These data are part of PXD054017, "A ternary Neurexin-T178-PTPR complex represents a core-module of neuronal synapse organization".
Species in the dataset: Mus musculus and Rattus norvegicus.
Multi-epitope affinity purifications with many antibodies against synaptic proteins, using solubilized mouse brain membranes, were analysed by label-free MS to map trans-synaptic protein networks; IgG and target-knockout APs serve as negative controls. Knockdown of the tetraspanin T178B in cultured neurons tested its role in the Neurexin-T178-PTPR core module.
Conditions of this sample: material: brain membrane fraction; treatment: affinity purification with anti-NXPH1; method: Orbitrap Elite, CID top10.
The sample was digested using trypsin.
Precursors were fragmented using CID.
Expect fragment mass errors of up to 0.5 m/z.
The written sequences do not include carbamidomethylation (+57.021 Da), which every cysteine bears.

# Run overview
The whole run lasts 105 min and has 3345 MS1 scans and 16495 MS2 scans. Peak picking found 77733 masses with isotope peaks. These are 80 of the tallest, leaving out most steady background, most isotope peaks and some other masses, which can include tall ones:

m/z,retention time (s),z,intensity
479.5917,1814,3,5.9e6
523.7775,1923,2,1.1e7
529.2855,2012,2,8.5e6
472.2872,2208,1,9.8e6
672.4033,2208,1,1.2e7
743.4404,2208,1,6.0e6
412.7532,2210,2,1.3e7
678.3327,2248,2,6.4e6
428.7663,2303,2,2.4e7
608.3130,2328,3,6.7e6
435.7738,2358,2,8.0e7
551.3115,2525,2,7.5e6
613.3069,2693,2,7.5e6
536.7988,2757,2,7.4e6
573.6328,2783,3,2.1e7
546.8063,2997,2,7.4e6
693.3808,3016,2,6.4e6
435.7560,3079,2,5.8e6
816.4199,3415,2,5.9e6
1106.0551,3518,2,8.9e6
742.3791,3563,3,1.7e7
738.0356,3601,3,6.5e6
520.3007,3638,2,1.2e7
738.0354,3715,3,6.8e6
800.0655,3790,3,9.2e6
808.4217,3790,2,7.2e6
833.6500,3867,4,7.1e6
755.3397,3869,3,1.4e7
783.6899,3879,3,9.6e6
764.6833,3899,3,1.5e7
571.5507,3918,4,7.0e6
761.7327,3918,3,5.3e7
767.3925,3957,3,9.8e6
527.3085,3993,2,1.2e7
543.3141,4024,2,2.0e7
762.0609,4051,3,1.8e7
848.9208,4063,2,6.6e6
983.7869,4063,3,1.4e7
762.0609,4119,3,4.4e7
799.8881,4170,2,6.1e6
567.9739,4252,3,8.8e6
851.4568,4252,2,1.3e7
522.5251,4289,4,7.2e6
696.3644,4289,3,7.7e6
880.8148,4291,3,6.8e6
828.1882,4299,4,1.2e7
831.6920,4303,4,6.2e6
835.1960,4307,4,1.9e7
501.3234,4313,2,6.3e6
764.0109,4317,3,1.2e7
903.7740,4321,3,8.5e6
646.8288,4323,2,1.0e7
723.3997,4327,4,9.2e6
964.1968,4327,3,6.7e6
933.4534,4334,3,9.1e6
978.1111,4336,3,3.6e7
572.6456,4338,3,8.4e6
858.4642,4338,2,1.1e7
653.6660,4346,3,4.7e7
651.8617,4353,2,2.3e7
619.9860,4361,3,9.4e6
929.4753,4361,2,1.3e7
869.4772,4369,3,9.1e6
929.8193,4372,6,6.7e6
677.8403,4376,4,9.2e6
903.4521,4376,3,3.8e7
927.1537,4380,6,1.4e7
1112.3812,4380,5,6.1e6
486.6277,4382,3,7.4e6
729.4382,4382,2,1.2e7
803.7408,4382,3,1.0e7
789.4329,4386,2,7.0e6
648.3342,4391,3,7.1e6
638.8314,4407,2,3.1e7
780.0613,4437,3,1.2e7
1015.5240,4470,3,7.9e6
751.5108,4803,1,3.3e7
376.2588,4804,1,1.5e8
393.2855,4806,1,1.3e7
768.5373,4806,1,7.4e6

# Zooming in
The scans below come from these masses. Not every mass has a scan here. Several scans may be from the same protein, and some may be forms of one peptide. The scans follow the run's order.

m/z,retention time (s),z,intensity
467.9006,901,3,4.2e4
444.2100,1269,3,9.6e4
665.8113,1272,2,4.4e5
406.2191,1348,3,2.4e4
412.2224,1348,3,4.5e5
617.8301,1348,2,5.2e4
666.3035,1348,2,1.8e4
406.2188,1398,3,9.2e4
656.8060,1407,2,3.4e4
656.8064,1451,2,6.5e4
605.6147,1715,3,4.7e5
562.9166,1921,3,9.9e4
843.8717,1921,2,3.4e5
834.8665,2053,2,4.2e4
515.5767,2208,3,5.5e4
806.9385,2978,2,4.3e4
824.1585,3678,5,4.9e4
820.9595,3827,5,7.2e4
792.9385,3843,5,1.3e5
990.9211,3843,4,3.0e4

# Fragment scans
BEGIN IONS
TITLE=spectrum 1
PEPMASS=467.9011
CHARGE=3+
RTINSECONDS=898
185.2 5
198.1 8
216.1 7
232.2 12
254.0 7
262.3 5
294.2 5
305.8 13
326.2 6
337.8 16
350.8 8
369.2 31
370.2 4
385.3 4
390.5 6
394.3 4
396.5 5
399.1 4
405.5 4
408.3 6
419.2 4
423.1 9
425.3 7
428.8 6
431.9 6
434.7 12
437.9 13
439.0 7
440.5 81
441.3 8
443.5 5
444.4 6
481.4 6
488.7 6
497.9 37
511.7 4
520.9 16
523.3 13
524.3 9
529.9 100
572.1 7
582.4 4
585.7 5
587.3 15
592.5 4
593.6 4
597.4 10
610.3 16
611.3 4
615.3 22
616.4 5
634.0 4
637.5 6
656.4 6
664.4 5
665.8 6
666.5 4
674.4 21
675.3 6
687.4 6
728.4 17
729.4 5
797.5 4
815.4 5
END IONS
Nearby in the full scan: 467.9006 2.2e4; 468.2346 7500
Fragment matches:
b3-H2O: 198.1
b3: 216.1
y2: 232.2
b4-H2O: 326.2
y6++: 337.8
y3: 369.2
y3 isotope: 370.2
y7++: 394.3
b9++: 408.3
y4-NH3 or b5-H2O: 423.1
y8++: 437.9
y4: 440.5
y10-H2O++: 520.9
y10++: 529.9
y5: 587.3
b7-H2O: 597.4
b7: 615.3
b7 isotope: 616.4
y13++: 665.8
y6: 674.4
y6 isotope: 675.3
b8: 728.4
b8 isotope: 729.4
b9-H2O: 797.5
b9: 815.4
Best hit: AGSKPSSLSM[Oxidation]AHGR
Posterior probability: 99%
Source protein: Protein bassoon (Bsn, O88737)

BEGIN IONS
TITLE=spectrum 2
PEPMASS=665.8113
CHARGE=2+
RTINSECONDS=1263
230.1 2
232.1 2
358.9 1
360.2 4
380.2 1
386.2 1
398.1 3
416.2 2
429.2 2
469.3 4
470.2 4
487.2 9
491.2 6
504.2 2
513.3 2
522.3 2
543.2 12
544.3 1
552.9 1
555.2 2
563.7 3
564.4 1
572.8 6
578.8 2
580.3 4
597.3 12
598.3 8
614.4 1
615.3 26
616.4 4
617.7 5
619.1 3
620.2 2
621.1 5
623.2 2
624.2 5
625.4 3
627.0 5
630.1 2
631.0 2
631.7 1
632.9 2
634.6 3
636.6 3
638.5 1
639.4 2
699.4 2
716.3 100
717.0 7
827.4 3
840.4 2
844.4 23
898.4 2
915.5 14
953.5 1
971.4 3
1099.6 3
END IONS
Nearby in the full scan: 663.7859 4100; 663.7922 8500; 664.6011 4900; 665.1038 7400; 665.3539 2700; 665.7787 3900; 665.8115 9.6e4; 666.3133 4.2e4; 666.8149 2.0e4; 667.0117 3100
Fragment matches:
y2: 232.1
y3: 360.2
b4-H2O: 398.1
b5-H2O: 469.3
b5: 487.2
y4: 491.2
y10++: 572.8
b6-H2O: 597.3
b6: 615.3
b6 isotope: 616.4
y6: 716.3
y7-NH3: 827.4
b8: 840.4
y7: 844.4
y8: 915.5
b9: 971.4
b10: 1099.6
Best hit: ADTQAQPQMQGR
Posterior probability: 99%
Source protein: Protein bassoon (Bsn, O88737)

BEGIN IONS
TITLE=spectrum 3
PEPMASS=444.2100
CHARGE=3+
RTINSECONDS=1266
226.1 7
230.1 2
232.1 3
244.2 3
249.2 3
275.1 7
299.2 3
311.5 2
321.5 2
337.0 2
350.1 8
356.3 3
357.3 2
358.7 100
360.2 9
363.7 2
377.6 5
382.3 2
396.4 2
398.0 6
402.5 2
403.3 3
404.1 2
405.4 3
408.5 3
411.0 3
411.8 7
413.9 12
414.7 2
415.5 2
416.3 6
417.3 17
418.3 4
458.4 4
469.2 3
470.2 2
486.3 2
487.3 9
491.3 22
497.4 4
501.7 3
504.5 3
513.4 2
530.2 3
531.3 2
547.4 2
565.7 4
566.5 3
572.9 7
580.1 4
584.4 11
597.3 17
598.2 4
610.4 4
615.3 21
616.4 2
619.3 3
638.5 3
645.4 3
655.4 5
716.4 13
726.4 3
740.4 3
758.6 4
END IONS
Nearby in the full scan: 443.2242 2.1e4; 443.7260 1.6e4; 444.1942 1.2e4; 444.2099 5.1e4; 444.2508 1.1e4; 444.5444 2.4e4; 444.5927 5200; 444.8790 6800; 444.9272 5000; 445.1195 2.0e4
The same neutral mass as scan 2, at another charge and at about the same time. The peaks in common include scan 2's b5, b6, y2, y3, y4, y6 and y10++.
Fragment matches:
y2: 232.1
y6++: 358.7
y3: 360.2
y7-H2O++: 413.9
b4: 416.3
b5-H2O: 469.2
b5: 487.3
y4: 491.3
y10++: 572.9
b6-H2O: 597.3
b6-H2O isotope: 598.2
b6: 615.3
b6 isotope: 616.4
y5: 619.3
y6: 716.4
Best hit: ADTQAQPQMQGR
Posterior probability: 99%
Source protein: Protein bassoon (Bsn, O88737)

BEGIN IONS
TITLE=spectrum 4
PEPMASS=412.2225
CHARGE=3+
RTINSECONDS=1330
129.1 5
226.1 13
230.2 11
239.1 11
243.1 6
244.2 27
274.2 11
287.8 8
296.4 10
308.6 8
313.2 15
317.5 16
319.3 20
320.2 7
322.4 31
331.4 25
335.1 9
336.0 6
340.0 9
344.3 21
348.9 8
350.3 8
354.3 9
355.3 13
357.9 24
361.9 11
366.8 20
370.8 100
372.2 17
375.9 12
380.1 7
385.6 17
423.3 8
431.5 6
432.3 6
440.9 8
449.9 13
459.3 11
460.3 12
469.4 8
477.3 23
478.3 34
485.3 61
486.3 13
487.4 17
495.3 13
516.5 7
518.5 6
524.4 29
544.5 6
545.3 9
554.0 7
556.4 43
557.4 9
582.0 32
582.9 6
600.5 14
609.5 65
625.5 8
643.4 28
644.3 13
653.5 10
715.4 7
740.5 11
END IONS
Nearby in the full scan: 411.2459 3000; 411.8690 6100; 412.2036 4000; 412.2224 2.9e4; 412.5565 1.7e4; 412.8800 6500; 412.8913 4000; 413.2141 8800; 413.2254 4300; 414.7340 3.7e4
Fragment matches:
y1-H2O: 129.1
y4++: 243.1
y2: 244.2
b6-H2O++: 287.8
y6++: 322.4
y3-H2O: 354.3
y3-NH3: 355.3
y7++: 370.8
y3: 372.2
b8++: 375.9
b9++: 432.3
y9-H2O++: 440.9
y9++: 449.9
b5-H2O: 477.3
y4: 485.3
y4 isotope: 486.3
b10-H2O++: 487.4
b5: 495.3
y10++: 518.5
y11++: 554.0
y5: 556.4
y5 isotope: 557.4
y6-H2O: 625.5
y6: 643.4
y6 isotope: 644.3
y7: 740.5
Best hit: QAHTGPSALQPK
Posterior probability: 99%
Source protein: Protein bassoon (Bsn, O88737)

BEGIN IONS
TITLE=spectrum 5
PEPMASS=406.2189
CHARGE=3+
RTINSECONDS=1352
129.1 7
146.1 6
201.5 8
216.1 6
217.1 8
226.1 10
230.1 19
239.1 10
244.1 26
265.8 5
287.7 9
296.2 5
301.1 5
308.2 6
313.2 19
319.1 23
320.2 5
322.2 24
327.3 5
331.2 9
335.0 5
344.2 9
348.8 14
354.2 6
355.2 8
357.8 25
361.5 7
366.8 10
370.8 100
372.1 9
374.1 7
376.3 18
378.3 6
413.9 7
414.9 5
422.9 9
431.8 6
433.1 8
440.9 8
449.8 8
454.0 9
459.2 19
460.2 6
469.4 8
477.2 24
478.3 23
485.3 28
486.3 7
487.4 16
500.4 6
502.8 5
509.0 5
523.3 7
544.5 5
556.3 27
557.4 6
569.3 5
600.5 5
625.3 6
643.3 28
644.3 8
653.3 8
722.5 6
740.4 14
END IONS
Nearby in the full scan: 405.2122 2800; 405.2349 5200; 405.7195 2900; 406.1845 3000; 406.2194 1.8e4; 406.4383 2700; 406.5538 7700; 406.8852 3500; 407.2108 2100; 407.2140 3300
Against scan 4, the neutral mass is about 18.01 Da lighter. Recurring here: that scan's y2, y3, y4, y5, y6, y7 and y7++. Shifted by that mass, divided by the ion's charge: that scan's b5 to 477.2, b8++ to 366.8, y9++ to 440.9.
Fragment matches:
y1-H2O: 129.1
y2-H2O: 226.1
b5++: 239.1
y2: 244.1
b6++: 287.7
b3-H2O: 319.1
y6++ or b7-H2O++: 322.2
b7++: 331.2
y3-H2O: 354.2
y3-NH3: 355.2
b8++: 366.8
y7++: 370.8
y3: 372.1
y9++: 440.9
b5-H2O: 459.2
b5: 477.2
y4: 485.3
y4 isotope: 486.3
b10++: 487.4
y5: 556.3
y5 isotope: 557.4
y6-H2O: 625.3
y6: 643.3
y6 isotope: 644.3
y7: 740.4
Best hit: QAHT[Dehydrated]GPSALQPK
Posterior probability: 80%
Source protein: Protein bassoon (Bsn, O88737), if the peptide is right

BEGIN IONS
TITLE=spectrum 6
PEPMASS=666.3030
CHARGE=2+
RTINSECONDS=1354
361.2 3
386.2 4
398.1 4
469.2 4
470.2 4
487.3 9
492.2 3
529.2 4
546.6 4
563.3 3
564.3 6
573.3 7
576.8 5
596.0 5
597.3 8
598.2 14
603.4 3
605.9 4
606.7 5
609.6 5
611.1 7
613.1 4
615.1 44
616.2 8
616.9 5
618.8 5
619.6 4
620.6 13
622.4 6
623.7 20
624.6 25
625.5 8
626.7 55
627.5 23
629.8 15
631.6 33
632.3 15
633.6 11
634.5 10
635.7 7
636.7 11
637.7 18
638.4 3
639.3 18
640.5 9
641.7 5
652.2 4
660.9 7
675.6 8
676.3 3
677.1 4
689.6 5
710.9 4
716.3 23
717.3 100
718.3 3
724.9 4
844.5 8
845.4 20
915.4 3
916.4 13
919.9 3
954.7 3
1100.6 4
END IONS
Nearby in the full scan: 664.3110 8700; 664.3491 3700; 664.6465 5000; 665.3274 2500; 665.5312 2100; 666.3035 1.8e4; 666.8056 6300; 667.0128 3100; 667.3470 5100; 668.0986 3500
Relative to scan 3, this peptide measures about 0.98 Da heavier. The peaks in common include that scan's b5, b6 and y10++.
Fragment matches:
y3: 361.2
b4-H2O: 398.1
b5-H2O: 469.2
b5-NH3: 470.2
b5: 487.3
y4: 492.2
y10++: 573.3
b6-H2O: 597.3
b6-NH3: 598.2
b6: 615.1
b6 isotope: 616.2
y6: 717.3
y6 isotope: 718.3
y7: 845.4
y8: 916.4
Best hit: ADTQAQPQMQ[Deamidated]GR
Posterior probability: 95%
Source protein: Protein bassoon (Bsn, O88737)

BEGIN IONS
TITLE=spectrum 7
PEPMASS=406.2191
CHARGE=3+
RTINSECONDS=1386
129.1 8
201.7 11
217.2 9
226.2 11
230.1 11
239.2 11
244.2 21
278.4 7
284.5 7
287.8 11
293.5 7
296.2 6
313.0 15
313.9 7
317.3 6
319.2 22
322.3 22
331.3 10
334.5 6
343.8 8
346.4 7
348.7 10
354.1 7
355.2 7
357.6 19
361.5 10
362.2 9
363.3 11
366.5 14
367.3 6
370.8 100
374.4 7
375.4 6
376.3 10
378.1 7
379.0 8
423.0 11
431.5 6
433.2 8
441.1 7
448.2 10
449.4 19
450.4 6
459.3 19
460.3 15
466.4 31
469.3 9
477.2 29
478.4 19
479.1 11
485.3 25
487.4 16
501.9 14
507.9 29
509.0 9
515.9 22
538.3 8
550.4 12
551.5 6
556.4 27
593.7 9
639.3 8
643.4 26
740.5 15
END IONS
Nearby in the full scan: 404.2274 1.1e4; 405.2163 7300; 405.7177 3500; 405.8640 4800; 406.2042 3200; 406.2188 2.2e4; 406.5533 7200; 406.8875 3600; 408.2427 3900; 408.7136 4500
Compared with scan 4, this peptide measures about 18.01 Da lighter. The peaks in common include scan 4's y2, y4, y5, y6, y7 and y7++. Shifted by that mass: scan 4's b5 to 477.2.
Fragment matches:
y1-H2O: 129.1
y2-H2O: 226.2
b5++: 239.2
y2: 244.2
b6++: 287.8
b3-H2O: 319.2
y6++ or b7-H2O++: 322.3
b7++: 331.3
y3-NH3: 355.2
y7++: 370.8
b5-H2O: 459.3
b5: 477.2
y4: 485.3
b10++: 487.4
y5-H2O: 538.3
y5: 556.4
y6: 643.4
y7: 740.5
Best hit: QAHT[Dehydrated]GPSALQPK
Posterior probability: 80%
Source protein: Protein bassoon (Bsn, O88737), if the peptide is right

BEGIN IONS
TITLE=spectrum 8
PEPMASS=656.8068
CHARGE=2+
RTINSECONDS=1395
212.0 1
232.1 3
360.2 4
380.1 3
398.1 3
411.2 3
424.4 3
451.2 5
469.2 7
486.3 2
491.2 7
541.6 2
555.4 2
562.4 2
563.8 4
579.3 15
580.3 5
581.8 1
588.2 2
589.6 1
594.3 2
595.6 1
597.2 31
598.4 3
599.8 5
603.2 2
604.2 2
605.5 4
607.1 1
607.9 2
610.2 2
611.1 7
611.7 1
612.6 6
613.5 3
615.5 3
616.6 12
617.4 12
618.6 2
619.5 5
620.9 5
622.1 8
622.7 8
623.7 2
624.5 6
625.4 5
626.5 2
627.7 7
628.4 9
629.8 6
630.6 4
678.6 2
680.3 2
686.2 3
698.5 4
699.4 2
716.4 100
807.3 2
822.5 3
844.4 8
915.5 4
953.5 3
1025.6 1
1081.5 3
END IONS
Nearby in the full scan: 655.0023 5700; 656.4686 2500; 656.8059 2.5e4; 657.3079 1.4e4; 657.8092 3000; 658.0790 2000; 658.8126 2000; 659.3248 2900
Compared with scan 2, this peptide measures about 18.01 Da lighter. Recurring here: that scan's y2, y3, y4, y6, y7 and y8. Moved by the same mass: that scan's b5 to 469.2, b6 to 597.2, b8 to 822.5, b9 to 953.5, b10 to 1081.5.
Fragment matches:
y2: 232.1
y3: 360.2
b4-H2O: 380.1
b4: 398.1
b5-H2O: 451.2
b5: 469.2
y4: 491.2
y10++: 563.8
b6-H2O: 579.3
b6: 597.2
b6 isotope: 598.4
y6: 716.4
b8: 822.5
y7: 844.4
y8: 915.5
b9: 953.5
b10: 1081.5
Best hit: ADT[Dehydrated]QAQPQMQGR
Posterior probability: 75%
Alternatives: AD[Dehydrated]TQAQPQMQGR (confidence 10%)
Positional isomers that this scan does not fully resolve.
Source protein: Protein bassoon (Bsn, O88737)

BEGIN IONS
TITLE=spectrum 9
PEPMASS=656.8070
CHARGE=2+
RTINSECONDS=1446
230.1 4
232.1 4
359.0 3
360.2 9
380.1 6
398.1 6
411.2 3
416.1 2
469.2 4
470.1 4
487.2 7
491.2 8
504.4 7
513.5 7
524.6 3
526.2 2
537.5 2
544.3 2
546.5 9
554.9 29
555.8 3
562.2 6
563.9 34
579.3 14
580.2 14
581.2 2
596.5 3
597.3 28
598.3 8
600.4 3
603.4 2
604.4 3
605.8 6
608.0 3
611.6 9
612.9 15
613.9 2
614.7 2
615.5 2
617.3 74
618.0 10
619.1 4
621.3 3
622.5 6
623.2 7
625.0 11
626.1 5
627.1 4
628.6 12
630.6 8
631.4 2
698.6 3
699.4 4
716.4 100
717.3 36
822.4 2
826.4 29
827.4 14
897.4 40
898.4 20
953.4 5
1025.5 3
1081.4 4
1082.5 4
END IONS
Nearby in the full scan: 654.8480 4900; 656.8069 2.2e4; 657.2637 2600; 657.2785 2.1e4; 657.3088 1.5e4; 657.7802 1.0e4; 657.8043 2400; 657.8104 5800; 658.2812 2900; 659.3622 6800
Fragment matches: nothing assigned
Best hit: no reliable match

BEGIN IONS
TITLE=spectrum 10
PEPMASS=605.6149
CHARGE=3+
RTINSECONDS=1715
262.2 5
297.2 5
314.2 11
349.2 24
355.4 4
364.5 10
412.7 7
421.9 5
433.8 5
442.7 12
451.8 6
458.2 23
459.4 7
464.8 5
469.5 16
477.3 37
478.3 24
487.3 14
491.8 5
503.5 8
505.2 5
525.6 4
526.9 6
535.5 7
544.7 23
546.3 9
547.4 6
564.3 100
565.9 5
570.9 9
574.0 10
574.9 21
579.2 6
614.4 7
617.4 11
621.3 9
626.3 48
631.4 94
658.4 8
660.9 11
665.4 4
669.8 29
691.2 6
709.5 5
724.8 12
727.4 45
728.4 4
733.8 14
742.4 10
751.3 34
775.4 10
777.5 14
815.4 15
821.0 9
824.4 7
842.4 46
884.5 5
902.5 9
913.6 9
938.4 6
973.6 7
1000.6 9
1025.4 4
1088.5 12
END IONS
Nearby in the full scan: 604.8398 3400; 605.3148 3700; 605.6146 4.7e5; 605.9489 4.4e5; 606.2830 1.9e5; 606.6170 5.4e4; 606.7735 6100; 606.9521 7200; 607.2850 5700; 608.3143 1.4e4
Fragment matches:
y2: 262.2
b3-NH3: 297.2
b3: 314.2
y3: 349.2
y6++ or b7++: 364.5
y7++: 421.9
b9-H2O++: 442.7
b9++: 451.8
y4: 477.3
b10++: 487.3
y9-H2O++: 491.8
b11++ or y10++: 544.7
y5-H2O: 546.3
y5: 564.3
b6-NH3: 614.4
b12-H2O++: 617.4
b12++: 626.3
b6: 631.4
b13-H2O++: 660.9
y12-H2O++: 665.4
b13++: 669.8
y6: 727.4
b14++: 733.8
y14-H2O++: 742.4
y14++: 751.3
b15++: 777.5
b8 or y15++: 815.4
b16++: 821.0
y7-H2O: 824.4
y7: 842.4
b9-H2O: 884.5
b9: 902.5
y8: 913.6
b10: 973.6
y9: 1000.6
b11: 1088.5
Best hit: KGQPGYPSSADYSQSSR
Posterior probability: 99%
Source protein: Protein bassoon (Bsn, O88737)

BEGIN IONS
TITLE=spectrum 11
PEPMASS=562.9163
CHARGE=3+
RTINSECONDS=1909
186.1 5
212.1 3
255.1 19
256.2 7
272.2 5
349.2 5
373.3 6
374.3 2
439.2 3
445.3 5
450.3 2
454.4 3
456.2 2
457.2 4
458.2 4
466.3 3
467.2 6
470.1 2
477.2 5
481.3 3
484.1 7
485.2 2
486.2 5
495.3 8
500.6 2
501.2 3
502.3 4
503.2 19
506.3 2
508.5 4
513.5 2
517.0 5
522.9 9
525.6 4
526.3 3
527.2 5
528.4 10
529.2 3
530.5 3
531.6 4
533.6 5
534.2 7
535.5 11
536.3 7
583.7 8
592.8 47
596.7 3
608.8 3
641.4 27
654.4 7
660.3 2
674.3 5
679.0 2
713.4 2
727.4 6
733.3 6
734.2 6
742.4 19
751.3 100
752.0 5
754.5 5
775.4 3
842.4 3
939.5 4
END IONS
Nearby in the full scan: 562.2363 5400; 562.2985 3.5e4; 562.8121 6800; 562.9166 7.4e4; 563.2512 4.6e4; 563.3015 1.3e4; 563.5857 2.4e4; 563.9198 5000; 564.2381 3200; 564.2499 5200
Against scan 10, the neutral mass is about 128.10 Da lighter. Recurring here: that scan's y3, y4, y6, y7 and y14++. Shifted by that mass: scan 10's b3 to 186.1 (b2 here), b6 to 503.2 (b5 here).
Fragment matches:
b2: 186.1
a3: 255.1
y3: 349.2
y4: 477.2
b5: 503.2
y10-H2O++: 535.5
y11++: 592.8
y6: 727.4
y14-H2O++: 742.4
y14++: 751.3
y7: 842.4
Best hit: GQPGYPSSADYSQSSR
Posterior probability: 99%
Source protein: Protein bassoon (Bsn, O88737)

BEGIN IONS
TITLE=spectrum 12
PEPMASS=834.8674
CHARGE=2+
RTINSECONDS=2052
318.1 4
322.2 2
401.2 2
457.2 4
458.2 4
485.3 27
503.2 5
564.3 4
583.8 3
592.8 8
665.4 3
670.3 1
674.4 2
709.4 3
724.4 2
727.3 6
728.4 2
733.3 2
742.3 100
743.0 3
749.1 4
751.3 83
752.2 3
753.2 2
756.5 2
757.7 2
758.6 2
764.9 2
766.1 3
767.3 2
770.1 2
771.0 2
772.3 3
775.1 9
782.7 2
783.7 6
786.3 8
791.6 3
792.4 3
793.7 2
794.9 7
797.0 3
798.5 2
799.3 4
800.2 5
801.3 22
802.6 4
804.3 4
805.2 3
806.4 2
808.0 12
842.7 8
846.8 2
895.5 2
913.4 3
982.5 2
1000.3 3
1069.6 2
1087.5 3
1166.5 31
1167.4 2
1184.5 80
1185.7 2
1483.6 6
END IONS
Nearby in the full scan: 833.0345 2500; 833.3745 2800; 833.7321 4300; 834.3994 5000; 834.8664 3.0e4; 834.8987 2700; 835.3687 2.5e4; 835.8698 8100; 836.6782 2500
Fragment matches: nothing assigned
Best hit: unassigned

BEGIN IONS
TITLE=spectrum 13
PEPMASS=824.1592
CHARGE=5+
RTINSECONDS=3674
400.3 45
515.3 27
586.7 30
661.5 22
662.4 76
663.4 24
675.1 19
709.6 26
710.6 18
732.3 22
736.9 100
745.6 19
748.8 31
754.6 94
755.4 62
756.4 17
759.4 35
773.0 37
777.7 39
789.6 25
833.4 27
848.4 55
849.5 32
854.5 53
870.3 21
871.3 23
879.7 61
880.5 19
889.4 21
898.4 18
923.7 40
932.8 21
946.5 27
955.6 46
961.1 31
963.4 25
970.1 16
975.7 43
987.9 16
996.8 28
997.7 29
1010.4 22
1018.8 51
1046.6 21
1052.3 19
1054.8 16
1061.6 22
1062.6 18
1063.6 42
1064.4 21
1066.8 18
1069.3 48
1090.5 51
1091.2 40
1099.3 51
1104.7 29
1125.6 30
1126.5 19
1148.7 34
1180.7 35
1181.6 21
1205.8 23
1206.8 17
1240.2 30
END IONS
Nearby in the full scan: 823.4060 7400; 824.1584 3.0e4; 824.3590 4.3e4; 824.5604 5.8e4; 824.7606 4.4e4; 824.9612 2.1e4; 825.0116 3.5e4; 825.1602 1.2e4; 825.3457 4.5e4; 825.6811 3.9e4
Fragment matches:
y3: 400.3
y4: 515.3
y5: 662.4
y5 isotope: 663.4
b18+++: 709.6
y18+++: 736.9
y6: 848.4
y6 isotope: 849.5
b14++: 854.5
y22+++: 870.3
y23+++: 923.7
y7-NH3 or b16-H2O++: 946.5
b16++: 955.6
y15++: 961.1
y7: 963.4
b25+++: 975.7
y16++: 996.8
b8: 1010.4
b26+++: 1018.8
b18++: 1063.6
b19++: 1099.3
y18++: 1104.7
b9: 1125.6
b9 isotope: 1126.5
b20++: 1180.7
y20++: 1205.8
b31+++ or b21-H2O++: 1240.2
Best hit: REEGYM[Oxidation]LDDSHCVVSDSEAYHLGQEETDWFDKPR
Posterior probability: 99%
Source protein: Protein bassoon (Bsn, O88737)

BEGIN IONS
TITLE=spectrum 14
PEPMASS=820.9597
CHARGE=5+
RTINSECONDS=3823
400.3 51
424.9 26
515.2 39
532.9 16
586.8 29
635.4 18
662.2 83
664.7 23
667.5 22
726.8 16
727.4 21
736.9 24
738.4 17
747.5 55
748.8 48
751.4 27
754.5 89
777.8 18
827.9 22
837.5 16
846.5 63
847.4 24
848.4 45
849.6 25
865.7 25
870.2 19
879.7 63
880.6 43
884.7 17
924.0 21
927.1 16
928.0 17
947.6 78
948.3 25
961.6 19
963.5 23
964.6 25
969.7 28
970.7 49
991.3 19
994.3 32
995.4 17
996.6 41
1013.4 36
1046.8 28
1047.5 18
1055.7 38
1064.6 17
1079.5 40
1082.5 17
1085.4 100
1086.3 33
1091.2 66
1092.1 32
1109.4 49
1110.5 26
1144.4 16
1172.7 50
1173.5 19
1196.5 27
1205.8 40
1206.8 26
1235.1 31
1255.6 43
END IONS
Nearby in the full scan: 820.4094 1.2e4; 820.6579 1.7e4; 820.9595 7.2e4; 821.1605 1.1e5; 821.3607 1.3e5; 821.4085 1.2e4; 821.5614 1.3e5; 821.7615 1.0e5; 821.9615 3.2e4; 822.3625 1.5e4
Relative to scan 13, this peptide measures about 16.00 Da lighter. The peaks in common include scan 13's y4, y5, y6, y7, y16++, y18+++, y20++ and y22+++. Moved by the same mass, divided by the ion's charge: scan 13's b8 to 994.3, b9 to 1109.4, b14++ to 846.5, b16++ to 947.6, b18++ to 1055.7.
Fragment matches:
y3: 400.3
y6++: 424.9
y4: 515.2
y8++: 532.9
b5: 635.4
y5: 662.2
b11++: 667.5
y18+++: 736.9
b12++: 747.5
y12++: 754.5
b21+++: 827.9
b14++: 846.5
y6: 848.4
y6 isotope: 849.6
y22+++: 870.2
b23+++: 884.7
b16++: 947.6
y7: 963.5
b17++: 991.3
b8: 994.3
b8 isotope: 995.4
y16++: 996.6
b26+++: 1013.4
b18++: 1055.7
y8: 1064.6
b28+++: 1085.4
b19++: 1091.2
b9: 1109.4
b9 isotope: 1110.5
b20++: 1172.7
b10: 1196.5
y20++: 1205.8
Best hit: REEGYMLDDSHCVVSDSEAYHLGQEETDWFDKPR
Posterior probability: 99%
Source protein: Protein bassoon (Bsn, O88737)

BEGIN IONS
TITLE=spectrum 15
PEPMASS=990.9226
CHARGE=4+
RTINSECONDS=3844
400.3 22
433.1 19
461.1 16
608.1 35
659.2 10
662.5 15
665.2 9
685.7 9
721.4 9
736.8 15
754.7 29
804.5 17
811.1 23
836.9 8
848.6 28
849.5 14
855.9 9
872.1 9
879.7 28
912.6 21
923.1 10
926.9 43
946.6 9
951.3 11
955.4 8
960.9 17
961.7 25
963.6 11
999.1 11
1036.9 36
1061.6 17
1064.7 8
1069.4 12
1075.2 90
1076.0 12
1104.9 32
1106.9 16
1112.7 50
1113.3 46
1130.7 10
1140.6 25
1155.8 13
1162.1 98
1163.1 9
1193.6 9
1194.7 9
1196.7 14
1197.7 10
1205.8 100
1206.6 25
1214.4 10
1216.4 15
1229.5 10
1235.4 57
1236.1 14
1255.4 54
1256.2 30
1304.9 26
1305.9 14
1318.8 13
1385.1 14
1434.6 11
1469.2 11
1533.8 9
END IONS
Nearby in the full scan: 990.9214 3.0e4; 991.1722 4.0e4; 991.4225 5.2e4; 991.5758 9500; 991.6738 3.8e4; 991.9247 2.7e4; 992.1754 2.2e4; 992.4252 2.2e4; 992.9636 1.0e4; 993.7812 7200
Relative to scan 13, this peptide measures about 156.10 Da lighter. Shared peaks include scan 13's y3, y5, y6, y7, y18++, y18+++ and y20++.
Fragment matches:
y3: 400.3
b4-H2O: 461.1
b5-H2O: 608.1
y5: 662.5
y18+++: 736.8
y6: 848.6
y6 isotope: 849.5
y14++: 879.7
b8-H2O: 951.3
y7: 963.6
y26+++: 1036.9
y8: 1064.7
y27+++: 1075.2
y18++: 1104.9
y28+++: 1112.7
y19++: 1162.1
y9: 1193.6
y20++: 1205.8
y31+++: 1235.4
y21++: 1255.4
y22++: 1304.9
b12-H2O: 1434.6
Best hit: EEGYM[Oxidation]LDDSHCVVSDSEAYHLGQEETDWFDKPR
Posterior probability: 99%
Source protein: Protein bassoon (Bsn, O88737)

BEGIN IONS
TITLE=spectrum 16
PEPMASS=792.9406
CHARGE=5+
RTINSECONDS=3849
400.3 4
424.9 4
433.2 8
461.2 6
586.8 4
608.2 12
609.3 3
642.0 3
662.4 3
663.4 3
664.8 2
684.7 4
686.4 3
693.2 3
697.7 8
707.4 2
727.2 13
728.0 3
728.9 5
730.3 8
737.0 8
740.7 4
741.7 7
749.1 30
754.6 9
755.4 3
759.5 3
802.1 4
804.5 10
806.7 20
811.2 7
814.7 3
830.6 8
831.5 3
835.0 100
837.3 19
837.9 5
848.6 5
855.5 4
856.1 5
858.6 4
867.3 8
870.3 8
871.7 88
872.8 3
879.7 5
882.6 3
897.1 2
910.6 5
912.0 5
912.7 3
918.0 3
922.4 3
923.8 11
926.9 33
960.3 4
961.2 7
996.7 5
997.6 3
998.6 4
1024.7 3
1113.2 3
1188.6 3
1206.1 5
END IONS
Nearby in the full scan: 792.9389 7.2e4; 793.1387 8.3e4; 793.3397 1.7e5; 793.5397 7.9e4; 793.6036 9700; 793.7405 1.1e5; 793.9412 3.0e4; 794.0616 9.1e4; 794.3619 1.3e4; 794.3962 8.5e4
Relative to scan 13, the neutral mass is about 156.09 Da lighter. Recurring here: that scan's y3, y5 and y22+++.
Fragment matches:
y3: 400.3
b4-H2O: 461.2
b5-H2O: 608.2
b5-H2O isotope: 609.3
y5: 662.4
b12++: 727.2
y12++: 754.6
y20+++: 804.5
y6-H2O: 830.6
y6-H2O isotope: 831.5
y21+++ or b7-NH3: 837.3
y22+++: 870.3
y23+++ or b24+++: 923.8
Best hit: EEGYM[Oxidation]LDDSHCVVSDSEAYHLGQEETDWFDKPR
Posterior probability: 99%
Source protein: Protein bassoon (Bsn, O88737)

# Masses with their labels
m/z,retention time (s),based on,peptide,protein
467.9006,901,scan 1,AGSKPSSLSM[Oxidation]AHGR,Bsn
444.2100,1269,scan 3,ADTQAQPQMQGR,Bsn
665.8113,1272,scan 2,ADTQAQPQMQGR,Bsn
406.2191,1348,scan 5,QAHT[Dehydrated]GPSALQPK (uncertain),"Bsn, if the peptide is right"
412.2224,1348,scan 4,QAHTGPSALQPK,Bsn
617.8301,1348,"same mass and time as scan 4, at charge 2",QAHTGPSALQPK,Bsn
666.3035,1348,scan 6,ADTQAQPQMQ[Deamidated]GR,Bsn
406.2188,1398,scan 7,QAHT[Dehydrated]GPSALQPK (uncertain),"Bsn, if the peptide is right"
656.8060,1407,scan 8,ADT[Dehydrated]QAQPQMQGR (site uncertain),Bsn
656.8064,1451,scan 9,unassigned,-
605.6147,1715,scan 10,KGQPGYPSSADYSQSSR,Bsn
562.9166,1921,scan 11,GQPGYPSSADYSQSSR,Bsn
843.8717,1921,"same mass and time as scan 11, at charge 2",GQPGYPSSADYSQSSR,Bsn
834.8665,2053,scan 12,unassigned,-
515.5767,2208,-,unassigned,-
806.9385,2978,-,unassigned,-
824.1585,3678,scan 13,REEGYM[Oxidation]LDDSHCVVSDSEAYHLGQEETDWFDKPR,Bsn
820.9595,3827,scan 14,REEGYMLDDSHCVVSDSEAYHLGQEETDWFDKPR,Bsn
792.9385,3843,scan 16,EEGYM[Oxidation]LDDSHCVVSDSEAYHLGQEETDWFDKPR,Bsn
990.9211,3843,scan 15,EEGYM[Oxidation]LDDSHCVVSDSEAYHLGQEETDWFDKPR,Bsn

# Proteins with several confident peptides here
- Scans 1, 2, 3, 4, 6, 8, 10, 11, 13, 14, 15 and 16: 7 peptides of Protein bassoon (Bsn, O88737). These scans cover residues 3489-3502, 3564-3597, 3703-3719 and 3736-3759 of its 3942 residues. Scans 5 and 7 may belong here too.